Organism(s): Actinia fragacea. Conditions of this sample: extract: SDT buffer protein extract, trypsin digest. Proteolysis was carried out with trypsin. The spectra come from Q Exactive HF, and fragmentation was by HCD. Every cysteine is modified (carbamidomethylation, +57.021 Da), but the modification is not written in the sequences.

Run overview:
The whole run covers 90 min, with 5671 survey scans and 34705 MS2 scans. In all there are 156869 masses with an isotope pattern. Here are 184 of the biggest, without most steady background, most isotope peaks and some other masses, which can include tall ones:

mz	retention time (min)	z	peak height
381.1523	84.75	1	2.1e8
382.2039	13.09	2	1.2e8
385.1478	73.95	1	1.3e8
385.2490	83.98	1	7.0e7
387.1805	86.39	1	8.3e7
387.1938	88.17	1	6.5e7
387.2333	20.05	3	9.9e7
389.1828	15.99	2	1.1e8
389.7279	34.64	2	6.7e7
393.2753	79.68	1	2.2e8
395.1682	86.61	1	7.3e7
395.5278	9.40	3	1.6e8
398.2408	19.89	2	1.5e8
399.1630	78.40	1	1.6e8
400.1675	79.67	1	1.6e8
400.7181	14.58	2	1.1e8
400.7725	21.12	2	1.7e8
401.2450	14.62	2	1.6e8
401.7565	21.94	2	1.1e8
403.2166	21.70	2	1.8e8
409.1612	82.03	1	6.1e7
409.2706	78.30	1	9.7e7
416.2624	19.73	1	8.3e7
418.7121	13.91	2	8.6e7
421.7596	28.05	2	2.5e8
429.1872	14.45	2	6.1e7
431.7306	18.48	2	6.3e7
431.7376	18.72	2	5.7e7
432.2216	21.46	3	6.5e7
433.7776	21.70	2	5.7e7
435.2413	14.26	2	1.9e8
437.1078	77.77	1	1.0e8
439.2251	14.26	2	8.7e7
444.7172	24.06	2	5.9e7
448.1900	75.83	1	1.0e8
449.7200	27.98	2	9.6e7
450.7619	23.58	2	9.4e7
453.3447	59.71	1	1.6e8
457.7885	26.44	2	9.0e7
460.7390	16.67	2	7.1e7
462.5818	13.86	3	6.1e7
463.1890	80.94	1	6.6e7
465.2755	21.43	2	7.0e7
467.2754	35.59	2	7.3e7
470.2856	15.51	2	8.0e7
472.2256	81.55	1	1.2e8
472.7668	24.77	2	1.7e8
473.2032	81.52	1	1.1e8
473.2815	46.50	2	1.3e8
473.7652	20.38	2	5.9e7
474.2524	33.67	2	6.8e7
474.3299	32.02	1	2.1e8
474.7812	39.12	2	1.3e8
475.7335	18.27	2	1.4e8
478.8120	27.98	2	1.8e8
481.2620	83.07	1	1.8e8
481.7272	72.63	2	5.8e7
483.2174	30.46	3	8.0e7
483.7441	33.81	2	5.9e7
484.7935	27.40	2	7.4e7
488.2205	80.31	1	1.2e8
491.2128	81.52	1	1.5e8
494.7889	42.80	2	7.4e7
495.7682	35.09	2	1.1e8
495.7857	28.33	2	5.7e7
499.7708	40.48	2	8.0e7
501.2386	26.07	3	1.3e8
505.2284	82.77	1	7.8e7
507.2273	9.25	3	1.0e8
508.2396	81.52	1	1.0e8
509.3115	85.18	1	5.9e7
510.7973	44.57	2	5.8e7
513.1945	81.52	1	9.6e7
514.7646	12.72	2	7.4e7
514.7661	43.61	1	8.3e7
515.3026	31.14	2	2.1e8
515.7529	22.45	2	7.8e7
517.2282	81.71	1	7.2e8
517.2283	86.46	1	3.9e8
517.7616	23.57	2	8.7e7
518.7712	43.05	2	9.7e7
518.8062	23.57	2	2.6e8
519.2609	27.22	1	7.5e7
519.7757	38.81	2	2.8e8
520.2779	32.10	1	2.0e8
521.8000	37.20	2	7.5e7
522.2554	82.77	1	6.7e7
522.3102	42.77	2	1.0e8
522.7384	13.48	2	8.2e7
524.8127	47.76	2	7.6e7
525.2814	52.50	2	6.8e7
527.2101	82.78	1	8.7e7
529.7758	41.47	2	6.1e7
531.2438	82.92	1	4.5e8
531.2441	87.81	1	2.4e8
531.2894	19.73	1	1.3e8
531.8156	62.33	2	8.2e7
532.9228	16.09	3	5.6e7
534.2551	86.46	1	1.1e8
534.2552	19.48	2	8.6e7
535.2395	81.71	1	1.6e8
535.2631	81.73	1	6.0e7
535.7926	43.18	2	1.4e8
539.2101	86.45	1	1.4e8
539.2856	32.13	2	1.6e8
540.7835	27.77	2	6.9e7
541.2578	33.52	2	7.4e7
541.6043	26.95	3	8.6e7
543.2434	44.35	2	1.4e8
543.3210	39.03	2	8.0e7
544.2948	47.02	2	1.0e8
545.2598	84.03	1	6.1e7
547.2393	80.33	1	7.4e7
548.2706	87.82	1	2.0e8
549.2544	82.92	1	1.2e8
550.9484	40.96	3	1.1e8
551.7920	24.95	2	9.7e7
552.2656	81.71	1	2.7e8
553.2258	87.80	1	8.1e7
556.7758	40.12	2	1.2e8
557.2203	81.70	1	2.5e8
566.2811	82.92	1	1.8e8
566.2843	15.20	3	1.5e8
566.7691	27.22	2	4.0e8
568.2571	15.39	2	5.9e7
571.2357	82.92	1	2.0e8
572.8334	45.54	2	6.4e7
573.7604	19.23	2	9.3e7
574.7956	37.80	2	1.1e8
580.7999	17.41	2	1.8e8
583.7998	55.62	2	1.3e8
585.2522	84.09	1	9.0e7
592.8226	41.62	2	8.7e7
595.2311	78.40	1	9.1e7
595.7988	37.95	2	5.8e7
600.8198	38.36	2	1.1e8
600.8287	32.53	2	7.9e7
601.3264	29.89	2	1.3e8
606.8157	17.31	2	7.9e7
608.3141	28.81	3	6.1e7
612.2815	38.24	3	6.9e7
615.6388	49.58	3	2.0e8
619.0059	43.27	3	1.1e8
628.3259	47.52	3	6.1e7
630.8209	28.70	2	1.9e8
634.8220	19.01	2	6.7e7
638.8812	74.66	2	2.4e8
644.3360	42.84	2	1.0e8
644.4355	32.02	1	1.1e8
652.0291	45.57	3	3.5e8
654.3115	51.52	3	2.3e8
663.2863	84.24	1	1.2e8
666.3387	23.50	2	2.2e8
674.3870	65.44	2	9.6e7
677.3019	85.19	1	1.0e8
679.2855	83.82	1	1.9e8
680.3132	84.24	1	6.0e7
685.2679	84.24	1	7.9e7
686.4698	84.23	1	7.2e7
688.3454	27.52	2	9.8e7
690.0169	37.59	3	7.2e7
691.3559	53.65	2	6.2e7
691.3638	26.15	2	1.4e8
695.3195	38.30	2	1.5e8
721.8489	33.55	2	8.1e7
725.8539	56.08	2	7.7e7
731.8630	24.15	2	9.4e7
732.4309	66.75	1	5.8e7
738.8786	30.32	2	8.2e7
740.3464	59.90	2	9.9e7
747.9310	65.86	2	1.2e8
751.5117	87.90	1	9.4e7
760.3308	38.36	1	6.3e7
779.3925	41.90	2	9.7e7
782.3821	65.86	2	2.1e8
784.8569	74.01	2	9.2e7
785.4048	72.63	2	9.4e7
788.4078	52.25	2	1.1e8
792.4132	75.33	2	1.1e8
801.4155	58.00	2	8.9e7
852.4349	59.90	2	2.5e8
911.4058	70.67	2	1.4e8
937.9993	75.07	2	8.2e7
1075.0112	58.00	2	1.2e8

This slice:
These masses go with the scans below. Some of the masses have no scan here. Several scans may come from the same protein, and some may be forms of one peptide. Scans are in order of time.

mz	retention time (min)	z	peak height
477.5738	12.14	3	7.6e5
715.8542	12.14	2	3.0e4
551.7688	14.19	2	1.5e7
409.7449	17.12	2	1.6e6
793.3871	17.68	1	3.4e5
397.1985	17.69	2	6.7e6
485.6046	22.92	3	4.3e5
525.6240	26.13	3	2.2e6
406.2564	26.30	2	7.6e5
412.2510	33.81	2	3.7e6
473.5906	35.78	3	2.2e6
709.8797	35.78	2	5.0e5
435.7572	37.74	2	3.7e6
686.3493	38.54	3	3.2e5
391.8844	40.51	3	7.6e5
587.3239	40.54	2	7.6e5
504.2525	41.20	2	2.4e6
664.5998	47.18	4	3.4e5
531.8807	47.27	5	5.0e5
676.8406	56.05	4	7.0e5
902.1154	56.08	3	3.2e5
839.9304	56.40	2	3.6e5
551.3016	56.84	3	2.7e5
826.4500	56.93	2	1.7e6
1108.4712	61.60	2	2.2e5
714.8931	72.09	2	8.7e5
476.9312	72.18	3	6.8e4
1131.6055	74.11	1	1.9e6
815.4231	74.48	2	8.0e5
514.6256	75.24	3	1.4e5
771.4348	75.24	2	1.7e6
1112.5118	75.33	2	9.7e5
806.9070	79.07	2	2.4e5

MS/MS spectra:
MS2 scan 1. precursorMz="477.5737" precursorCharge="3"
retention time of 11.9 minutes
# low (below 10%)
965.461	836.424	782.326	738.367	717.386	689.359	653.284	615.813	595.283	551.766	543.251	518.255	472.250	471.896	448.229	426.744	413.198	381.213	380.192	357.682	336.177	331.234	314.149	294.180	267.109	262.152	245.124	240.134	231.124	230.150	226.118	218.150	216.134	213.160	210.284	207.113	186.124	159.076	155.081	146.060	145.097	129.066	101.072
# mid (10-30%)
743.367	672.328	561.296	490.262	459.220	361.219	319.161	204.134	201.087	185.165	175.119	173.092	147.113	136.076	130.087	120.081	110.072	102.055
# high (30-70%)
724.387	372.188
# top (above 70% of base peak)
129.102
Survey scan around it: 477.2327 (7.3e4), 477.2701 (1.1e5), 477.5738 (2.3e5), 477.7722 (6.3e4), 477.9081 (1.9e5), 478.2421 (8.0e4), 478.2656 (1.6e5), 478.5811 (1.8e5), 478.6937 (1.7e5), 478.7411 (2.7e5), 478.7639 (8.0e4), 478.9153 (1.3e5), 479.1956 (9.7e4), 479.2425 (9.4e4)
Assigned peaks: 101.072: imm(Q), 102.055: imm(E), 110.072: imm(H), 120.081: imm(F), 173.092: a2, 175.119: y1, 201.087: b2, 245.124: y2-NH3, 262.152: y2, 336.177: y6-H2O^2+, 361.219: y3, 448.229: b4-H2O, 471.896: p-NH3^3+, 472.250: y4-H2O, 490.262: y4, 543.251: y9-NH3^2+, 551.766: y9^2+, 561.296: y5, 595.283: b5, 615.813: y10^2+, 672.328: y6-NH3, 689.359: y6, 836.424: y7, 965.461: y8
Matches: {"AEKHEFQAEVSR": "99%"}

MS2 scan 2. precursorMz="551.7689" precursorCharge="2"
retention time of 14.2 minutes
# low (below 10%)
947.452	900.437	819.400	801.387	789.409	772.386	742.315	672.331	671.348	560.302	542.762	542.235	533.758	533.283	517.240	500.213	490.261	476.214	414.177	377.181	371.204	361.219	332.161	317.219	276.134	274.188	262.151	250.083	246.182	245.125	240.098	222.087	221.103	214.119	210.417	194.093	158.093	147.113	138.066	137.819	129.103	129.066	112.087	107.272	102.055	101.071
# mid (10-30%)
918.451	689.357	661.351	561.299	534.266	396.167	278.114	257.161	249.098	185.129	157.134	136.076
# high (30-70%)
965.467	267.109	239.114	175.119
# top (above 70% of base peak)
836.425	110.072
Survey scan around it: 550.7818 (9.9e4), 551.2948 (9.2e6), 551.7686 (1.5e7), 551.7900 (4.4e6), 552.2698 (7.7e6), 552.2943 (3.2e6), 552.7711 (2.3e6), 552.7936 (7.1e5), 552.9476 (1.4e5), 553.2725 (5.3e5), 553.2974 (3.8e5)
Relative to scan 1, this peptide measures about 328.18 Da lighter. Recurring here: scan 1's y1, y2, y3, y4, y5, y6, y7 and y8. Moved by the same mass: scan 1's b5 to 267.109 (b2 here).
Assigned peaks: 101.071: imm(Q), 102.055: imm(E), 110.072: imm(H), 112.087: imm(R-NH3), 158.093: y1-NH3, 175.119: y1, 239.114: a2, 245.125: y2-NH3, 249.098: b2-H2O, 262.151: y2, 267.109: b2, 276.134: internal FQ, 361.219: y3, 396.167: b3-H2O, 414.177: b3, 476.214: internal EFQA, 490.261: y4, 542.235: b4, 542.762: p-H2O^2+, 561.299: y5, 671.348: y6-H2O, 672.331: y6-NH3, 689.357: y6, 742.315: b6, 819.400: y7-NH3, 836.425: y7, 947.452: y8-H2O, 965.467: y8
Matches: {"HEFQAEVSR": "99%"}

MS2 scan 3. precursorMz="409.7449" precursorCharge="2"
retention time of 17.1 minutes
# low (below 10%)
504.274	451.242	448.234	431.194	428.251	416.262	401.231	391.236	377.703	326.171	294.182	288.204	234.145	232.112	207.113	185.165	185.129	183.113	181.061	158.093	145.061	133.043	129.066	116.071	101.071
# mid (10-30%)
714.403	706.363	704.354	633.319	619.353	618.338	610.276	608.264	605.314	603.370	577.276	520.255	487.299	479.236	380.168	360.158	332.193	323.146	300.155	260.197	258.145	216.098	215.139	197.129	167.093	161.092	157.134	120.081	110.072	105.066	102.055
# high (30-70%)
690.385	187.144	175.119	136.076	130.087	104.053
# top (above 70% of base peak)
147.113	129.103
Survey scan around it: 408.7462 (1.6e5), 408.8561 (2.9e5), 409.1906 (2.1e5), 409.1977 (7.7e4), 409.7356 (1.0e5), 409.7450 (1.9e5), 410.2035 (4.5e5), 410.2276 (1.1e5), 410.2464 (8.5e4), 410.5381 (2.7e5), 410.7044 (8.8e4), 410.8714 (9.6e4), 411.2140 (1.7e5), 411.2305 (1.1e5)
Assigned peaks: 104.053: imm(M), 129.103: y1-H2O, 130.087: y1-NH3, 147.113: y1, 183.113: b2-NH3, 260.197: y2, 300.155: internal ALD, 360.158: internal LDM, 391.236: y3, 401.231: p-NH3^2+, 428.251: b4, 431.194: internal ALDM, 619.353: y5, 690.385: y6
Matches: {"KALDMIK": "98%"}

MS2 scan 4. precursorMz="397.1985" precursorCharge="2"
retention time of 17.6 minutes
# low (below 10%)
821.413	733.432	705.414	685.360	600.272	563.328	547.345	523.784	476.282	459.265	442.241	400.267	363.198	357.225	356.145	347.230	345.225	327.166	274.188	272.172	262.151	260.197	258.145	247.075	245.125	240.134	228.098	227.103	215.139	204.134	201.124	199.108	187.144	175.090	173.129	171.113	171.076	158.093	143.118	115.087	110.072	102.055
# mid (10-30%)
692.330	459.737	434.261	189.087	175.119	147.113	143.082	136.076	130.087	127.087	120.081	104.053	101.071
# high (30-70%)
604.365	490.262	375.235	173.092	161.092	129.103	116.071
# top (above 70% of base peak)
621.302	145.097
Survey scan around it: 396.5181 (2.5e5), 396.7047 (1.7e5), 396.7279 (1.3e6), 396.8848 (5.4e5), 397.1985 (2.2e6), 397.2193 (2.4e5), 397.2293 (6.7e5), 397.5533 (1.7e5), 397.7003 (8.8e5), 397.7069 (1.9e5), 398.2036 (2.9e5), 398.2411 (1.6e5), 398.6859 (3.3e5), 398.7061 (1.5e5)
Assigned peaks: 104.053: imm(M), 145.097: a2, 158.093: y1-NH3, 173.092: b2, 173.129: internal LS-CO, 175.119: y1, 201.124: internal LS, 245.125: y2-NH3, 247.075: internal MD, 262.151: y2, 357.225: y3-H2O, 375.235: y3, 490.262: y4, 621.302: y5
Matches: {"TAMDLSR": "99%"}

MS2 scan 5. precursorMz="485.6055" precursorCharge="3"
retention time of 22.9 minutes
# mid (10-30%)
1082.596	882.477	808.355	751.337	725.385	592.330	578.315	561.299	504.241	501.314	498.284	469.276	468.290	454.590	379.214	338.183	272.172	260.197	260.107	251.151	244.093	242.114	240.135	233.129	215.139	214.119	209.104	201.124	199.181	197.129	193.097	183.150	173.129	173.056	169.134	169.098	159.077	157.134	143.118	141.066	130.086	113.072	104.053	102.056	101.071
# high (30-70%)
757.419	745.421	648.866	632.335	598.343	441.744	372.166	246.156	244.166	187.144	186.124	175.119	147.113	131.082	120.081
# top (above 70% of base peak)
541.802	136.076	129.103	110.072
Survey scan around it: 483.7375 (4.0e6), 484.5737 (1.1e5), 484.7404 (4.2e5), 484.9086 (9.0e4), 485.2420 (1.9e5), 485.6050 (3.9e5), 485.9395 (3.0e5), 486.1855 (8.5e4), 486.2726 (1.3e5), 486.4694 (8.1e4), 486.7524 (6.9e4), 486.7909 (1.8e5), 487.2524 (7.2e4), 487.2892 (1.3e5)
Assigned peaks: 102.056: imm(E), 110.072: imm(H), 131.082: a2, 141.066: b2-H2O, 159.077: b2, 175.119: y1, 242.114: b3-H2O, 246.156: y2, 338.183: internal SLH, 441.744: y7^2+, 498.284: y8^2+, 504.241: y4, 541.802: y9^2+, 598.343: y10^2+, 632.335: y5, 648.866: y11^2+, 745.421: y6, 882.477: y7, 1082.596: y9
Matches: {"GTTISLHLKEEAR": "99%"}

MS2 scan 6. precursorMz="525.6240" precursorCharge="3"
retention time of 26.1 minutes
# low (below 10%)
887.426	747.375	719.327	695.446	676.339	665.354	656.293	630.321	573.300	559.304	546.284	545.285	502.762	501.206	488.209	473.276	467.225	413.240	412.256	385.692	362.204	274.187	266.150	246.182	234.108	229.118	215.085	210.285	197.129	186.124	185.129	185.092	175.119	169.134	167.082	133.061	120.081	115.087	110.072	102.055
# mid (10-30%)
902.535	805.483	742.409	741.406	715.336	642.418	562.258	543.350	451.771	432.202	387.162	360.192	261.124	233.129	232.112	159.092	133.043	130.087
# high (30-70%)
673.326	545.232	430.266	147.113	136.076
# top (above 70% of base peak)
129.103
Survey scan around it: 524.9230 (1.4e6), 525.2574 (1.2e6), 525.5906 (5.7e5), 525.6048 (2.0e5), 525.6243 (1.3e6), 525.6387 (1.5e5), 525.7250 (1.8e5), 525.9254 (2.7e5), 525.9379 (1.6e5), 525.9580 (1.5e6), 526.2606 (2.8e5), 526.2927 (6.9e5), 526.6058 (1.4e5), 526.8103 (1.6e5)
Assigned peaks: 129.103: y1-H2O, 130.087: y1-NH3, 136.076: imm(Y), 147.113: y1, 167.082: internal PS-H2O, 185.092: internal PS, 186.124: internal GK, 233.129: internal PY-CO, 246.182: y2, 261.124: internal PY, 360.192: internal PYV, 385.692: b7^2+, 387.162: b3, 412.256: y4-H2O, 413.240: y4-NH3, 430.266: y4, 451.771: y8^2+, 467.225: b8^2+, 473.276: internal PYVL, 488.209: b4, 543.350: y5, 545.232: b5, 573.300: b10^2+, 642.418: y6, 673.326: b6, 805.483: y7, 902.535: y8
Matches: {"RDDTGKPYVLPSVK": "99%"}

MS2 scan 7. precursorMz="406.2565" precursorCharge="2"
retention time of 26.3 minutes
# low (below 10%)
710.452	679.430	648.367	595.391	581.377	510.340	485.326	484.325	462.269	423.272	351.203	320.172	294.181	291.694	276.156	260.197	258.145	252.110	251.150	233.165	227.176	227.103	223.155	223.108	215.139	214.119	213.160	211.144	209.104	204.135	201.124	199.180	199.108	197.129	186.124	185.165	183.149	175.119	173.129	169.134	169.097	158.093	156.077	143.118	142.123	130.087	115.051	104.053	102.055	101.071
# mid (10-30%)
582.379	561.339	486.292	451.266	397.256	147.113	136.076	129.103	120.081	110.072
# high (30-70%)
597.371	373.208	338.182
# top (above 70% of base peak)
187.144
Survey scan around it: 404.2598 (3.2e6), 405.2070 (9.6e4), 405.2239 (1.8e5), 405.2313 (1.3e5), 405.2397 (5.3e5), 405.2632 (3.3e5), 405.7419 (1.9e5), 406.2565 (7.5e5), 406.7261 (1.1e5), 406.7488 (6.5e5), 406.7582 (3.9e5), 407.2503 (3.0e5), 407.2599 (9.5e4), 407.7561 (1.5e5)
Assigned peaks: 110.072: imm(H), 129.103: y1-H2O, 130.087: y1-NH3, 147.113: y1, 173.129: internal IS-CO, 187.144: a2, 197.129: b2-H2O, 201.124: internal IS, 215.139: b2, 223.155: internal LH-CO, 251.150: internal LH, 260.197: y2, 320.172: internal SLH-H2O, 338.182: internal SLH, 397.256: y3, 451.266: internal ISLH, 510.340: y4, 597.371: y5, 710.452: y6
Matches: {"TISLHLK": "99%"}

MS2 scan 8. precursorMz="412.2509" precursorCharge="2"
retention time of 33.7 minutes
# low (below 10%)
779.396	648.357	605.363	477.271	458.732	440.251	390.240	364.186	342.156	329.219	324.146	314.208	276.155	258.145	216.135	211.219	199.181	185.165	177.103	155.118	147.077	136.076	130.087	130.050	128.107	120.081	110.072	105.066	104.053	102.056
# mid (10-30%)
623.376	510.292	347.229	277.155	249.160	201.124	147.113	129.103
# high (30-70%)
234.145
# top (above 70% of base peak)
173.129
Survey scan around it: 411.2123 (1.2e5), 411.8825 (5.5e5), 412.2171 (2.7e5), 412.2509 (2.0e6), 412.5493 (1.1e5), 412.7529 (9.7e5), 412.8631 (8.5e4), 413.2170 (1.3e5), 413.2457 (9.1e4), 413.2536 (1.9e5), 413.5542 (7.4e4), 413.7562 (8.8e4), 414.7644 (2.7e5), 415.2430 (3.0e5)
Assigned peaks: 129.103: y1-H2O, 130.087: y1-NH3, 136.076: imm(Y), 147.113: y1, 173.129: a2, 201.124: b2, 216.135: y2-H2O, 234.145: y2, 249.160: internal LY-CO, 277.155: internal LY, 314.208: b3, 329.219: y3-H2O, 347.229: y3, 364.186: internal YIS, 390.240: internal ILY, 477.271: b4, 510.292: y4, 605.363: y5-H2O, 623.376: y5
Matches: {"SILYISK": "70%", "SLLYISK": "5%"}
These differ only by I and L, which have the same mass.

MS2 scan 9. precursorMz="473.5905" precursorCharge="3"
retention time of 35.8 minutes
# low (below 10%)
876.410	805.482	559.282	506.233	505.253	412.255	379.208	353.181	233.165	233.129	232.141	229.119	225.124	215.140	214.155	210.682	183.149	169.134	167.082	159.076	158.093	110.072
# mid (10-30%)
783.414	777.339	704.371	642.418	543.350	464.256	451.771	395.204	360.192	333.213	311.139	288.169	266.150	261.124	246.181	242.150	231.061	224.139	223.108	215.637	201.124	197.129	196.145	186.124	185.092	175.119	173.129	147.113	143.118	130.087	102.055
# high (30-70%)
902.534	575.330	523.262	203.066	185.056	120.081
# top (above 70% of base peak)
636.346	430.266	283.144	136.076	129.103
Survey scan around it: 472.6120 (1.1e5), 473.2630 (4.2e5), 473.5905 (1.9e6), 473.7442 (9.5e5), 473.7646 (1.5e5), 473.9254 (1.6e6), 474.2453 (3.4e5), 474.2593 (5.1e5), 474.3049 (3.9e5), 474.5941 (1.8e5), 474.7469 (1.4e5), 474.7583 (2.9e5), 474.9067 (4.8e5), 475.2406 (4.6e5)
Relative to scan 6, this peptide measures about 156.10 Da lighter. The peaks in common include scan 6's y1, y2, y4, y5, y6, y7, y8 and y8^2+. Moved by the same mass: scan 6's b3 to 231.061 (b2 here).
Assigned peaks: 129.103: y1-H2O, 130.087: y1-NH3, 136.076: imm(Y), 147.113: y1, 203.066: a2, 215.637: y4^2+, 231.061: b2, 246.181: y2, 333.213: y3, 360.192: internal PYV, 412.255: y4-H2O, 430.266: y4, 451.771: y8^2+, 543.350: y5, 642.418: y6, 777.339: b7, 805.482: y7, 876.410: b8, 902.534: y8
Matches: {"DDTGKPYVLPSVK": "99%"}

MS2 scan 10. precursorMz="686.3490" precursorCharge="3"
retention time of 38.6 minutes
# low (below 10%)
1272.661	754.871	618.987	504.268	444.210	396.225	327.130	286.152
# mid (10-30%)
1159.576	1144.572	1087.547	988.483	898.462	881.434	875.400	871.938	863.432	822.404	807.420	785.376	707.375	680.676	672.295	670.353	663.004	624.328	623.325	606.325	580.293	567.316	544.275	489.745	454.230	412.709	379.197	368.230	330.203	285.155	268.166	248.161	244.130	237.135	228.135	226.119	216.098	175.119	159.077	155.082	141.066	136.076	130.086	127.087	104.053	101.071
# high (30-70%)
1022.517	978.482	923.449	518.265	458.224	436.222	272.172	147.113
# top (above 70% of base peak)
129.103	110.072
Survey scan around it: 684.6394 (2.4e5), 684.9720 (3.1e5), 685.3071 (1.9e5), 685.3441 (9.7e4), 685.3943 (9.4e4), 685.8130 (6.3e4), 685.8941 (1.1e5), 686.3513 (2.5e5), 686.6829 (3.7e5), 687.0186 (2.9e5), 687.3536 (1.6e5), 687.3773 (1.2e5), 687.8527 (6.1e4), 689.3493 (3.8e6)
Assigned peaks: 104.053: imm(M), 110.072: imm(H), 129.103: y1-H2O, 130.086: y1-NH3, 147.113: y1, 159.077: a2, 228.135: internal NI, 237.135: internal HV, 244.130: internal DK, 248.161: y2, 379.197: y3, 436.222: y4, 444.210: b4, 518.265: b9^2+, 580.293: y11^2+, 606.325: y6, 624.328: y17^3+, 672.295: b6, 680.676: p-NH3^3+, 707.375: y7, 754.871: b14^2+, 785.376: b7, 807.420: y15^2+, 822.404: y8, 863.432: y16-NH3^2+, 871.938: y16^2+, 881.434: b8-NH3, 898.462: b8, 923.449: y9, 1022.517: y10, 1159.576: y11, 1272.661: y12
Matches: {"ADKENNILHVTDTGIGMTK": "99%"}

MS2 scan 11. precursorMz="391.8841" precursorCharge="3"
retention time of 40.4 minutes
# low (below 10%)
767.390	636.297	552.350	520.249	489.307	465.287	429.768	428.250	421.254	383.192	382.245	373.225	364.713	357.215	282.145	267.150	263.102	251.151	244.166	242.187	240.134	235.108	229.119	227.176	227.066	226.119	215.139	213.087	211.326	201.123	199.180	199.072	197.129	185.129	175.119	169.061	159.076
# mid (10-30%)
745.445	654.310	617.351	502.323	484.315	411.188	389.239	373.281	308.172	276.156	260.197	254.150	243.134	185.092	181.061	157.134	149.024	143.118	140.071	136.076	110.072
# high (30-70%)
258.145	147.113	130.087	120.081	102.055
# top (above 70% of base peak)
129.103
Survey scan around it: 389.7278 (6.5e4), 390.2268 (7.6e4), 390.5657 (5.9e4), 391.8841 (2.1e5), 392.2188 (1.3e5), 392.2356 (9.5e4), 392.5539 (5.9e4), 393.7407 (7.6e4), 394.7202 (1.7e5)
Assigned peaks: 102.055: a1, 129.103: y1-H2O, 130.087: y1-NH3, 147.113: y1, 227.066: b2-H2O, 258.145: y2-H2O, 276.156: y2, 357.215: internal LKD, 364.713: y6-NH3^2+, 373.225: y6^2+, 389.239: y3, 411.188: b4-H2O, 421.254: y7-NH3^2+, 428.250: internal DALK, 429.768: y7^2+, 465.287: y8^2+, 484.315: y4-H2O, 502.323: y4, 617.351: y5, 654.310: b6-H2O, 745.445: y6, 767.390: b7-H2O
Matches: {"EDALKDLIEK": "99%"}

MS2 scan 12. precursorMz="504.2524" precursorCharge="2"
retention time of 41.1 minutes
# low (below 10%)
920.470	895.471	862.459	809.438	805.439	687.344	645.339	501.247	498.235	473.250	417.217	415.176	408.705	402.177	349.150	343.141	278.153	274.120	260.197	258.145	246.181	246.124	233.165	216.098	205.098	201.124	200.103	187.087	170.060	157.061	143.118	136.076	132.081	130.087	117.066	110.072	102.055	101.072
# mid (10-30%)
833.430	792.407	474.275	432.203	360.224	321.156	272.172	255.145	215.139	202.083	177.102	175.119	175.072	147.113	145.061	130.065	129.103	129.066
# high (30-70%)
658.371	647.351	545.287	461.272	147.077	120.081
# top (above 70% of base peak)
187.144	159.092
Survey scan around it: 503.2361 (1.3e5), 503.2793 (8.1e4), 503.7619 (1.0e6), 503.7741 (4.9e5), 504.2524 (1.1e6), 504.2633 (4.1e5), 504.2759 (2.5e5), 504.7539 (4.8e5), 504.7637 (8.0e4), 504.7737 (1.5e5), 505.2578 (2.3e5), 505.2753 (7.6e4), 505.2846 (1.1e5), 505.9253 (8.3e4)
Assigned peaks: 129.103: y1-H2O, 130.087: y1-NH3, 147.077: a2, 147.113: y1, 157.061: b2-H2O, 159.092: imm(W), 175.072: b2, 246.181: y2, 343.141: b3-H2O, 360.224: y3, 402.177: internal WTN, 408.705: y6-NH3^2+, 417.217: y6^2+, 461.272: y4, 501.247: internal WTNV, 647.351: y5, 833.430: y6, 920.470: y7
Matches: {"SSWWTNVK": "99%"}

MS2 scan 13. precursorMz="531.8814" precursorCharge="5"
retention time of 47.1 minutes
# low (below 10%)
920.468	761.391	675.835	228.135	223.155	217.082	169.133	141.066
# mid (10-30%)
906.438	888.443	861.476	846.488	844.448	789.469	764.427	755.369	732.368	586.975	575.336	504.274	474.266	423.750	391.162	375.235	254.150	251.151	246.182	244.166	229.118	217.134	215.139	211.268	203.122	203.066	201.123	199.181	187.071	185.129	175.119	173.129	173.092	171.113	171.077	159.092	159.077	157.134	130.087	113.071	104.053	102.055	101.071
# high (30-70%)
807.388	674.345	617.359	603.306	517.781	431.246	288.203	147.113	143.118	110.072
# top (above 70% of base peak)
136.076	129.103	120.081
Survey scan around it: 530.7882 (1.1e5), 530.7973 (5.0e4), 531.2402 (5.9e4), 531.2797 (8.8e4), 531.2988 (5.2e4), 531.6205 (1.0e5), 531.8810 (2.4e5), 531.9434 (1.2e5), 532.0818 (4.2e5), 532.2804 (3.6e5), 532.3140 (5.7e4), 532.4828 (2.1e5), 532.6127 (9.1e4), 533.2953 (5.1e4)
Assigned peaks: 102.055: imm(E), 104.053: imm(M), 110.072: imm(H), 129.103: y1-H2O, 130.087: y1-NH3, 147.113: y1, 159.077: a2, 187.071: b2, 228.135: internal GIG, 246.182: y2, 423.750: y7^2+, 517.781: y9^2+, 675.835: b12^2+, 761.391: y14^2+, 846.488: y7
Matches: {"ADKENNILHVTDTGIGMTKEELVK": "90%"}

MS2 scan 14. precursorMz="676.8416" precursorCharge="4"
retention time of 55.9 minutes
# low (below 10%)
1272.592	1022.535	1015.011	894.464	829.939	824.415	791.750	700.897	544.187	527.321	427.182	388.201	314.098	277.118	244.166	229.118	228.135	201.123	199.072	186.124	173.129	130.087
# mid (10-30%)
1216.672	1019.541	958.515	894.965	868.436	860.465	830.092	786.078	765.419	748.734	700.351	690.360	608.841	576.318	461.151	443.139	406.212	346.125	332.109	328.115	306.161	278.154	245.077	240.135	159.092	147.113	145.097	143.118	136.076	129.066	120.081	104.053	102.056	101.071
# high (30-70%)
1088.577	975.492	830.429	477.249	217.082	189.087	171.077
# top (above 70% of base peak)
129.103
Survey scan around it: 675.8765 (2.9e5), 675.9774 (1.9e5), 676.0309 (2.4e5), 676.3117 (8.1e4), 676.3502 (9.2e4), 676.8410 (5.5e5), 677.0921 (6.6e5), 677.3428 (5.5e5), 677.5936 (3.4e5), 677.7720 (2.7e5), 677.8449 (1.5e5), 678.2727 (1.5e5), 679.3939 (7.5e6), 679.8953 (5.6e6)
Assigned peaks: 101.071: imm(Q), 102.056: imm(E), 104.053: imm(M), 129.103: y1-H2O, 130.087: y1-NH3, 147.113: y1, 173.129: internal TV-CO, 189.087: a2, 199.072: b2-H2O, 201.123: internal TV, 217.082: b2, 228.135: internal VQ, 229.118: internal LD, 245.077: internal DE, 278.154: y2, 314.098: b3-H2O, 328.115: internal DET-H2O, 332.109: b3, 346.125: internal DET, 388.201: y3-H2O, 406.212: y3, 443.139: b4-H2O, 461.151: b4, 477.249: y4, 544.187: b5-H2O, 576.318: y5, 608.841: y11^2+, 690.360: y6, 700.897: y13^2+, 748.734: y20^3+, 765.419: y14^2+, 791.750: y21^3+, 829.939: y15^2+, 830.092: y22^3+, 830.429: y22^3+ M+1, 860.465: y8, 868.436: y23^3+, 894.464: y16^2+, 894.965: y16^2+ M+1, 958.515: y17^2+, 975.492: y9, 1022.535: y18^2+, 1088.577: y10, 1216.672: y11
Matches: {"TDDETVQKEEEAIKLDGLNVAQMK": "99%"}

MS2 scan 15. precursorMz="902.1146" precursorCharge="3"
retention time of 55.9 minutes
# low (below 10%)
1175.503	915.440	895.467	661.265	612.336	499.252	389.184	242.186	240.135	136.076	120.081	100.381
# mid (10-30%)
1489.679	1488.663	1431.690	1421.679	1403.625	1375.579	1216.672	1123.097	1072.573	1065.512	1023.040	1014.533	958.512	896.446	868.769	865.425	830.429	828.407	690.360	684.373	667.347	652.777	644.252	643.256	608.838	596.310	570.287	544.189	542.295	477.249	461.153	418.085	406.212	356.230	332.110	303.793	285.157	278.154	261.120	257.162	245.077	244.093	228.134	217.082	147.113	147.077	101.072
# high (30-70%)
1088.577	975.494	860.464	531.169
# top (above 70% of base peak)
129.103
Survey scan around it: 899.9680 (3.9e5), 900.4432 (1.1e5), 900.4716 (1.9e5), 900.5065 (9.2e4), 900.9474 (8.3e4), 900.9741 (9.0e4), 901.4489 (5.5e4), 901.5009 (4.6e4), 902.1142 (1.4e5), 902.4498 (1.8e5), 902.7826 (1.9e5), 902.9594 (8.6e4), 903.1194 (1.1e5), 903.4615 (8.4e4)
Same neutral mass as scan 14, in a different charge state and at about the same time. Recurring here: that scan's y4, y6, y8, y9, y10, y11, y11^2+ and y17^2+.
Assigned peaks: 101.072: imm(Q), 129.103: y1-H2O, 147.113: y1, 217.082: b2, 228.134: internal VQ, 242.186: internal IK, 245.077: internal DE, 257.162: internal QK, 278.154: y2, 285.157: internal GLN, 332.110: b3, 356.230: internal VQK, 389.184: y3-NH3, 406.212: y3, 461.153: b4, 477.249: y4, 544.189: b5-H2O, 608.838: y11^2+, 643.256: b6-H2O, 652.777: b11^2+, 661.265: b6, 690.360: y6, 860.464: y8, 865.425: b15^2+, 896.446: p-NH3^3+, 958.512: y17^2+, 975.494: y9, 1088.577: y10, 1175.503: b10, 1216.672: y11, 1375.579: b12, 1488.663: b13, 1489.679: b13 M+1
Matches: {"TDDETVQKEEEAIKLDGLNVAQMK": "99%"}

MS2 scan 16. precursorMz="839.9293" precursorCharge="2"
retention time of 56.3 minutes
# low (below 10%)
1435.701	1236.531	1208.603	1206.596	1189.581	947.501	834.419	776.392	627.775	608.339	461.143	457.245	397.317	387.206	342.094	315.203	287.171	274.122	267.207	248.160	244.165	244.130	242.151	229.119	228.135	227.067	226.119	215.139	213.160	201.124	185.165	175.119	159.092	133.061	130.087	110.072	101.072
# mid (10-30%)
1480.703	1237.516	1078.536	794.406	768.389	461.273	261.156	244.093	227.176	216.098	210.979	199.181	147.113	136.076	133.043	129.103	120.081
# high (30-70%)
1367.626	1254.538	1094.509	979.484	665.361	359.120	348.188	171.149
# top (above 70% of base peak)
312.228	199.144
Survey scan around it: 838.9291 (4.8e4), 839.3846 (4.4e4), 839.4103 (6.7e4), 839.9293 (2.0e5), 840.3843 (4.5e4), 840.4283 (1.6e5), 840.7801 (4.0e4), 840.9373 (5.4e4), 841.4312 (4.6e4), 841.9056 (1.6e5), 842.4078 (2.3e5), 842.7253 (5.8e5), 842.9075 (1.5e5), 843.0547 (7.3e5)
Assigned peaks: 101.072: imm(Q), 120.081: imm(F), 129.103: y1-H2O, 130.087: y1-NH3, 133.043: imm(C(cam)), 147.113: y1, 171.149: a2, 185.165: internal VL-CO, 199.144: b2, 199.181: internal LL-CO, 201.124: internal LS, 213.160: internal VL, 227.176: internal LL, 244.130: y2-NH3, 261.156: y2, 274.122: internal LC, 312.228: b3, 348.188: y3, 387.206: internal LLC, 461.143: internal CDGQ, 461.273: y4, 608.339: y5, 627.775: y11^2+, 665.361: y6, 776.392: y7-H2O, 794.406: y7, 979.484: y9, 1094.509: y10, 1236.531: y11-H2O, 1237.516: y11-NH3, 1254.538: y11, 1367.626: y12, 1480.703: y13
Matches: {"VVLLCDGQEGFLSNK": "99%"}

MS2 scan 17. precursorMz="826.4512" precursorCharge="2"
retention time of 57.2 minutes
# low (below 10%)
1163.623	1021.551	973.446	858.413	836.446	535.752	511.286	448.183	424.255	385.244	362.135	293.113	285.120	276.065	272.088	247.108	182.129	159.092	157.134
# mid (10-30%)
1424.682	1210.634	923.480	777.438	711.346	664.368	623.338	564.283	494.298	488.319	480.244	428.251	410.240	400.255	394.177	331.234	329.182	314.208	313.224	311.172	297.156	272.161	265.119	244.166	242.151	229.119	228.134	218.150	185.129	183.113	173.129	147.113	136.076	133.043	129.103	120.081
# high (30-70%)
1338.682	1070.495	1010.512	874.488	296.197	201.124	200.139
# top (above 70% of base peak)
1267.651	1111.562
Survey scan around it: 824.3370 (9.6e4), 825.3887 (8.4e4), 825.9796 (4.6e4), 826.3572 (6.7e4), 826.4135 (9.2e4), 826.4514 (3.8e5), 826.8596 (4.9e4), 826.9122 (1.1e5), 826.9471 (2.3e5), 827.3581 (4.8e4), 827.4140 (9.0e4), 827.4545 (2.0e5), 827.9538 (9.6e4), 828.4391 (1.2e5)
Assigned peaks: 129.103: y1-H2O, 136.076: imm(Y), 147.113: y1, 157.134: internal IA-CO, 173.129: a2, 183.113: b2-H2O, 185.129: internal IA, 200.139: y2-H2O, 201.124: b2, 218.150: y2, 228.134: internal AGV, 229.119: internal VE, 242.151: internal IAG, 265.119: internal EY-CO, 272.161: internal SIA, 293.113: internal EY, 296.197: b3-H2O, 313.224: y3-H2O, 314.208: b3, 329.182: internal SIAG, 331.234: y3, 385.244: b4, 424.255: b5-H2O, 494.298: y4, 623.338: y5, 836.446: y7, 923.480: y8, 1010.512: y9, 1111.562: y10, 1210.634: y11, 1267.651: y12, 1338.682: y13
Matches: {"ISIAGVTSSNVEYLAK": "99%"}

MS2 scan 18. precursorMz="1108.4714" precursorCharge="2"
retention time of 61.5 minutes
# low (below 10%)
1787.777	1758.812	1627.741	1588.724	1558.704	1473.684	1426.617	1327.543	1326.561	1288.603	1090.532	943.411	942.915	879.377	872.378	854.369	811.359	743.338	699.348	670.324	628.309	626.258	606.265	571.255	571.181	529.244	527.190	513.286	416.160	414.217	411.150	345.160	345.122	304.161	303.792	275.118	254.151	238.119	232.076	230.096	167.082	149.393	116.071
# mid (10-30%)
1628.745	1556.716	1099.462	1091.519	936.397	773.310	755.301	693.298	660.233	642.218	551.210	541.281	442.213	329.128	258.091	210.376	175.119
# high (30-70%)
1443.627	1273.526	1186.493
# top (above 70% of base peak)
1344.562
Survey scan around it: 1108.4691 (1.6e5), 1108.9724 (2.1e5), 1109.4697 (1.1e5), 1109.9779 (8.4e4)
Assigned peaks: 175.119: y1, 230.096: internal PC-CO, 232.076: internal CA, 258.091: internal PC, 304.161: y2, 329.128: internal PCA, 345.122: internal SPC, 345.160: internal CAL, 411.150: b4-H2O, 416.160: internal SPCA, 442.213: internal PCAL, 541.281: internal PCALV, 571.181: b5-H2O, 606.265: y5, 642.218: b6-H2O, 660.233: b6, 693.298: y6, 755.301: b7-H2O, 773.310: b7, 854.369: b8-H2O, 872.378: b8, 879.377: y7, 936.397: y8, 942.915: y17^2+, 943.411: b9, 1099.462: y9, 1186.493: y10, 1273.526: y11, 1326.561: y12-H2O, 1327.543: y12-NH3, 1344.562: y12, 1426.617: y13-NH3, 1443.627: y13, 1556.716: y14, 1627.741: y15, 1628.745: y15 M+1, 1787.777: y16
Matches: {"EDSPCALVASSYGWSGNMER": "99%"}

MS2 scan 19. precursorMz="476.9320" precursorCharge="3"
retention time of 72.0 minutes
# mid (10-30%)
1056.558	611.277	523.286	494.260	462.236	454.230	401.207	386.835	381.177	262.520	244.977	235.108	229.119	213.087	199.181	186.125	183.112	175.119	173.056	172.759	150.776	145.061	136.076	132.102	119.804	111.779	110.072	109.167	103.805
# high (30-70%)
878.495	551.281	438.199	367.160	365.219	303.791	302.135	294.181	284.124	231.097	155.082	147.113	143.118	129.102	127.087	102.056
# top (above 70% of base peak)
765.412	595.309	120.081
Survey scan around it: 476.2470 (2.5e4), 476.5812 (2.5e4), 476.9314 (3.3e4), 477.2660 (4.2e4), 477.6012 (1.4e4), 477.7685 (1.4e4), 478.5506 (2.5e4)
Assigned peaks: 102.056: imm(E), 120.081: imm(F), 127.087: a2, 129.102: y1-H2O, 147.113: y1, 155.082: b2, 183.112: y3^2+, 213.087: internal PD, 231.097: internal TE, 284.124: internal PDA, 294.181: y2, 302.135: internal TEA, 365.219: y3, 367.160: b4, 381.177: internal PPDA, 438.199: b5, 494.260: y4, 523.286: a6, 551.281: b6, 595.309: y5, 765.412: y7, 878.495: y8
Matches: {"GPPDAILGITEAFK": "99%"}

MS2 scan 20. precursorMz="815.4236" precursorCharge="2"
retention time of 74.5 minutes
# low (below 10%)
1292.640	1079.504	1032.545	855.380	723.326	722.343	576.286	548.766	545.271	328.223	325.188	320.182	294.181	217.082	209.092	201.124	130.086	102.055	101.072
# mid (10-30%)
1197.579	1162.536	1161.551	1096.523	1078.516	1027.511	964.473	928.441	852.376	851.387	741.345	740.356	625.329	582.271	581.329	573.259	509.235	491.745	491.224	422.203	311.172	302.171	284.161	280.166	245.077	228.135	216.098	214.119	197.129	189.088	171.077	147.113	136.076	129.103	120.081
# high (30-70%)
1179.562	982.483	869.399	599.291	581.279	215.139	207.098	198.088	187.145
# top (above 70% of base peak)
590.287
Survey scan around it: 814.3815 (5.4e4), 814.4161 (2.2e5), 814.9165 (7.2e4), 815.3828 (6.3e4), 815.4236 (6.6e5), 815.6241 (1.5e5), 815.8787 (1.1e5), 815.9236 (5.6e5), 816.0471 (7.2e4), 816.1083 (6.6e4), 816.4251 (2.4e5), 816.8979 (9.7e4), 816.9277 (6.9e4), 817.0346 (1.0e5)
Assigned peaks: 101.072: a1, 102.055: imm(E), 189.088: y2-H2O, 207.098: y2, 209.092: b2-NH3, 302.171: y3-H2O, 311.172: internal PVN, 320.182: y3, 325.188: b3, 328.223: internal TLL, 422.203: b4-NH3, 509.235: b5-NH3, 625.329: b6, 722.343: b7-H2O, 723.326: b7-NH3, 740.356: b7, 851.387: b8-H2O, 852.376: b8-NH3, 869.399: b8, 964.473: b9-H2O, 982.483: b9, 1078.516: b10-H2O, 1079.504: b10-NH3, 1096.523: b10, 1179.562: b11-H2O, 1197.579: b11, 1292.640: b12-H2O
Matches: {"QPVNSVDELNTLLTS": "99%"}

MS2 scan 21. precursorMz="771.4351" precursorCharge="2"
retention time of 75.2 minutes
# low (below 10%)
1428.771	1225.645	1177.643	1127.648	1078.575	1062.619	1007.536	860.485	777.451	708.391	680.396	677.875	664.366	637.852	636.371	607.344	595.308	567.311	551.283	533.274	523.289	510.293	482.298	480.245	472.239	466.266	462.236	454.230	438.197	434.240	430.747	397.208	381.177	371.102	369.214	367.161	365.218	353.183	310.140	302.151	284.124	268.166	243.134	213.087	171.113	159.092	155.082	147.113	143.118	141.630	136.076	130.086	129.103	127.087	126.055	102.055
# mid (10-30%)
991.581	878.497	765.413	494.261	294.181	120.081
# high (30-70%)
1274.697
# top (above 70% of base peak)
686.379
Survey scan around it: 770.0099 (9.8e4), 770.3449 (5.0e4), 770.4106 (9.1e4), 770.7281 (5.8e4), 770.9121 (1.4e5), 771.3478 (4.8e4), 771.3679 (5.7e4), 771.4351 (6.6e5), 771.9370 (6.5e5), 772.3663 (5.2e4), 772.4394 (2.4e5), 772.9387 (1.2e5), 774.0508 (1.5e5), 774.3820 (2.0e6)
Relative to scan 19, the neutral mass is about 113.08 Da heavier. The peaks in common include that scan's y1, y2, y4, y5, y7 and y8. Moved by the same mass: scan 19's b2 to 268.166 (b3 here), b4 to 480.245 (b5 here), b5 to 551.283 (b6 here), b6 to 664.366 (b7 here).
Assigned peaks: 102.055: imm(E), 120.081: imm(F), 127.087: internal GP-CO, 129.103: y1-H2O, 130.086: y1-NH3, 143.118: a2, 147.113: y1, 155.082: internal GP, 171.113: b2, 213.087: internal PD, 268.166: b3, 284.124: internal PDA, 294.181: y2, 310.140: internal PPD, 365.218: b4, 367.161: internal GPPD, 381.177: internal PPDA, 397.208: internal PDAI, 430.747: y8-H2O^2+, 462.236: b5-H2O, 480.245: b5, 494.261: y4, 510.293: internal PDAIL, 523.289: a6, 533.274: b6-H2O, 551.283: b6, 567.311: internal PDAILG, 595.308: y5, 607.344: internal PPDAIL, 636.371: a7, 637.852: y12^2+, 664.366: b7, 686.379: y13^2+, 708.391: y6, 765.413: y7, 777.451: b8, 860.485: y8-H2O, 878.497: y8, 991.581: y9, 1062.619: y10, 1177.643: b12, 1274.697: y12, 1428.771: y14
Matches: {"LGPPDAILGITEAFK": "99%"}

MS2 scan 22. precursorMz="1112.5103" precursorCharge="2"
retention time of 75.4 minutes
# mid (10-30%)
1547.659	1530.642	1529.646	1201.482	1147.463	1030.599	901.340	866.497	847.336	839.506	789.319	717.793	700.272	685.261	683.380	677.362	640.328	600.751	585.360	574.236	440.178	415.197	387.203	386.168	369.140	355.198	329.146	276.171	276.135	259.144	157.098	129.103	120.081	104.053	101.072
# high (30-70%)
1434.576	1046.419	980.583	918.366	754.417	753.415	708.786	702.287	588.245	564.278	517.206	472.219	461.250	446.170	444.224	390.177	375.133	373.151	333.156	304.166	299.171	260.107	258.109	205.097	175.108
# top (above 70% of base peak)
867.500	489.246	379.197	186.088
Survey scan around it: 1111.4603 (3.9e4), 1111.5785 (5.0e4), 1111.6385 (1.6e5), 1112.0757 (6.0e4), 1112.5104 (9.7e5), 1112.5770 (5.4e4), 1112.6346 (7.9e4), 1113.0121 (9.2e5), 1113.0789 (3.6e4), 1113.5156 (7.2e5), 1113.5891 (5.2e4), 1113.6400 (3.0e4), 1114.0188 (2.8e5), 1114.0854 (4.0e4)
Assigned peaks: 101.072: imm(Q), 104.053: imm(M), 120.081: imm(F), 157.098: y2-H2O, 175.108: y2, 258.109: internal DAA, 260.107: b2, 299.171: internal IGQ, 304.166: internal FGV, 329.146: internal EQA, 333.156: internal GQF, 375.133: b3, 379.197: y4, 386.168: internal QDAA, 390.177: internal GQFG, 446.170: b4, 517.206: b5, 564.278: y6, 677.362: y7, 1147.463: b11, 1201.482: b12-NH3, 1434.576: b14, 1529.646: b15-H2O, 1530.642: b15-NH3, 1547.659: b15
Matches: {"MQDAATNSEQAATDLIGQFGVG": "90%"}

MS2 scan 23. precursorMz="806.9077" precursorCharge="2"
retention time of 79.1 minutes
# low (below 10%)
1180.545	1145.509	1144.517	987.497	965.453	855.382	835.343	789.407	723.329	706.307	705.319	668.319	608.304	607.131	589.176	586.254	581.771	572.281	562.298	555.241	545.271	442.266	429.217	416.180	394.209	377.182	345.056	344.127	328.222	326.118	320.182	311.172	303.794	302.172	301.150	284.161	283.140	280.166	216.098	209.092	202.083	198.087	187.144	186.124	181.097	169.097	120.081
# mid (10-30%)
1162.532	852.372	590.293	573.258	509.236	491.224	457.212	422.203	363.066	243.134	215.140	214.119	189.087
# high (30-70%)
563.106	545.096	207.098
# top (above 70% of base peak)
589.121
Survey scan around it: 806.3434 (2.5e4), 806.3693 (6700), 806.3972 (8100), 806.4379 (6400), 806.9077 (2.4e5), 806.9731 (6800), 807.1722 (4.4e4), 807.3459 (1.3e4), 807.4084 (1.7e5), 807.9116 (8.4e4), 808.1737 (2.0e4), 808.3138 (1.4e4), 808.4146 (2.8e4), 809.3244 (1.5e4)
Relative to scan 20, the neutral mass is about 17.03 Da lighter. Recurring here: that scan's y2 and y3. Moved by the same mass: scan 20's b6 to 608.304, b7 to 723.329, b8 to 852.372, b9 to 965.453, b11 to 1180.545.
Assigned peaks: 181.097: a2, 189.087: y2-H2O, 207.098: y2, 209.092: b2, 280.166: a3, 283.140: internal VNS-H2O, 301.150: internal VNS, 302.172: y3-H2O, 311.172: internal PVN, 320.182: y3, 328.222: internal TLL, 394.209: a4, 416.180: internal NSVD, 422.203: b4, 442.266: internal LNTL, 491.224: b5-H2O, 509.236: b5, 590.293: b6-H2O, 608.304: b6, 705.319: b7-H2O, 706.307: b7-NH3, 723.329: b7, 835.343: b8-NH3, 852.372: b8, 965.453: b9, 987.497: y9-H2O, 1162.532: b11-H2O, 1180.545: b11
Matches: {"(pyro)-QPVNSVDELNTLLTS": "99%"}

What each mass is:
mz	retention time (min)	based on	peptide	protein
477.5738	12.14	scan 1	AEKHEFQAEVSR	Endoplasmin-like (A0A6P8IX34)
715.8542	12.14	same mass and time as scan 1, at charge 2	AEKHEFQAEVSR	Endoplasmin-like (A0A6P8IX34)
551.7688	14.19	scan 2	HEFQAEVSR	Endoplasmin-like (A0A6P8IX34)
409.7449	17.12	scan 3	KALDMIK	Endoplasmin-like (A0A6P8IX34)
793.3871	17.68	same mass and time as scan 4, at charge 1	TAMDLSR	Endoplasmin-like (A0A6P8IX34)
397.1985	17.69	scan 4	TAMDLSR	Endoplasmin-like (A0A6P8IX34)
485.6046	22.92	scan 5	GTTISLHLKEEAR	Endoplasmin-like (A0A6P8IX34)
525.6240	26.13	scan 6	RDDTGKPYVLPSVK	Aspartate aminotransferase, mitochondrial (A0A6P8H6T5)
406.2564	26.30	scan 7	TISLHLK	Endoplasmin-like (A0A6P8IX34)
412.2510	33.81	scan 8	SILYISK (uncertain)	Endoplasmin-like (A0A6P8IX34), if the peptide is right
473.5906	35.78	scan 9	DDTGKPYVLPSVK	Aspartate aminotransferase, mitochondrial (A0A6P8H6T5)
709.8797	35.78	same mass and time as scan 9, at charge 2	DDTGKPYVLPSVK	Aspartate aminotransferase, mitochondrial (A0A6P8H6T5)
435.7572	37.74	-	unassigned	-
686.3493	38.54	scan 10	ADKENNILHVTDTGIGMTK	Endoplasmin-like (A0A6P8IX34)
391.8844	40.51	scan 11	EDALKDLIEK	Endoplasmin-like (A0A6P8IX34)
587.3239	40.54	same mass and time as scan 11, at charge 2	EDALKDLIEK	Endoplasmin-like (A0A6P8IX34)
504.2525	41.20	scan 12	SSWWTNVK	Aspartate aminotransferase, mitochondrial (A0A6P8H6T5)
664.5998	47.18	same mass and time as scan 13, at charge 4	ADKENNILHVTDTGIGMTKEELVK	Endoplasmin-like (A0A6P8IX34)
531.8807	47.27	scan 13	ADKENNILHVTDTGIGMTKEELVK	Endoplasmin-like (A0A6P8IX34)
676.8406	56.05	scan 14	TDDETVQKEEEAIKLDGLNVAQMK	Endoplasmin-like (A0A6P8IX34)
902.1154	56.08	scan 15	TDDETVQKEEEAIKLDGLNVAQMK	Endoplasmin-like (A0A6P8IX34)
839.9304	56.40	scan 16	VVLLCDGQEGFLSNK	Spermatogenesis-associated protein 20-like (A0A6P8IKZ6)
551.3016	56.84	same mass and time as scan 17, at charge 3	ISIAGVTSSNVEYLAK	Aspartate aminotransferase, mitochondrial (A0A6P8H6T5)
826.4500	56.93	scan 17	ISIAGVTSSNVEYLAK	Aspartate aminotransferase, mitochondrial (A0A6P8H6T5)
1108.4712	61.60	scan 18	EDSPCALVASSYGWSGNMER	Endoplasmin-like (A0A6P8IX34)
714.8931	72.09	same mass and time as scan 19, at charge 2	GPPDAILGITEAFK	Aspartate aminotransferase, mitochondrial (A0A6P8H6T5)
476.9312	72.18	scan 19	GPPDAILGITEAFK	Aspartate aminotransferase, mitochondrial (A0A6P8H6T5)
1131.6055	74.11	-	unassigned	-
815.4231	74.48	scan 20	QPVNSVDELNTLLTS	Spermatogenesis-associated protein 20-like (A0A6P8IKZ6)
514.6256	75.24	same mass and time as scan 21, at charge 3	LGPPDAILGITEAFK	Aspartate aminotransferase, mitochondrial (A0A6P8H6T5)
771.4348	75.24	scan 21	LGPPDAILGITEAFK	Aspartate aminotransferase, mitochondrial (A0A6P8H6T5)
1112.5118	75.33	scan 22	MQDAATNSEQAATDLIGQFGVG	Endoplasmin-like (A0A6P8IX34)
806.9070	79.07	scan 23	(pyro)-QPVNSVDELNTLLTS	Spermatogenesis-associated protein 20-like (A0A6P8IKZ6)

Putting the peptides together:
- Scans 1, 2, 3, 4, 5, 7, 10, 11, 13, 14, 15, 18 and 22: 12 peptides of Endoplasmin-like (LOC116304863, A0A6P8IX34, Actinia tenebrosa). These scans cover residues 51-74, 80-91, 145-168, 185-206, 252-264, 503-509, 661-670, 678-697 and 746-752 of its 859 residues. Scan 8 may belong here too.
- Scans 6, 9, 12, 17, 19 and 21: 6 peptides of Aspartate aminotransferase, mitochondrial (LOC116288528, A0A6P8H6T5, Actinia tenebrosa). These scans cover residues 26-48, 64-77 and 259-274 of its 281 residues.
- Scans 16, 20 and 23: 2 peptides of Spermatogenesis-associated protein 20-like (LOC116302051, A0A6P8IKZ6, Actinia tenebrosa). These scans cover residues 735-749 and 775-789 of its 789 residues.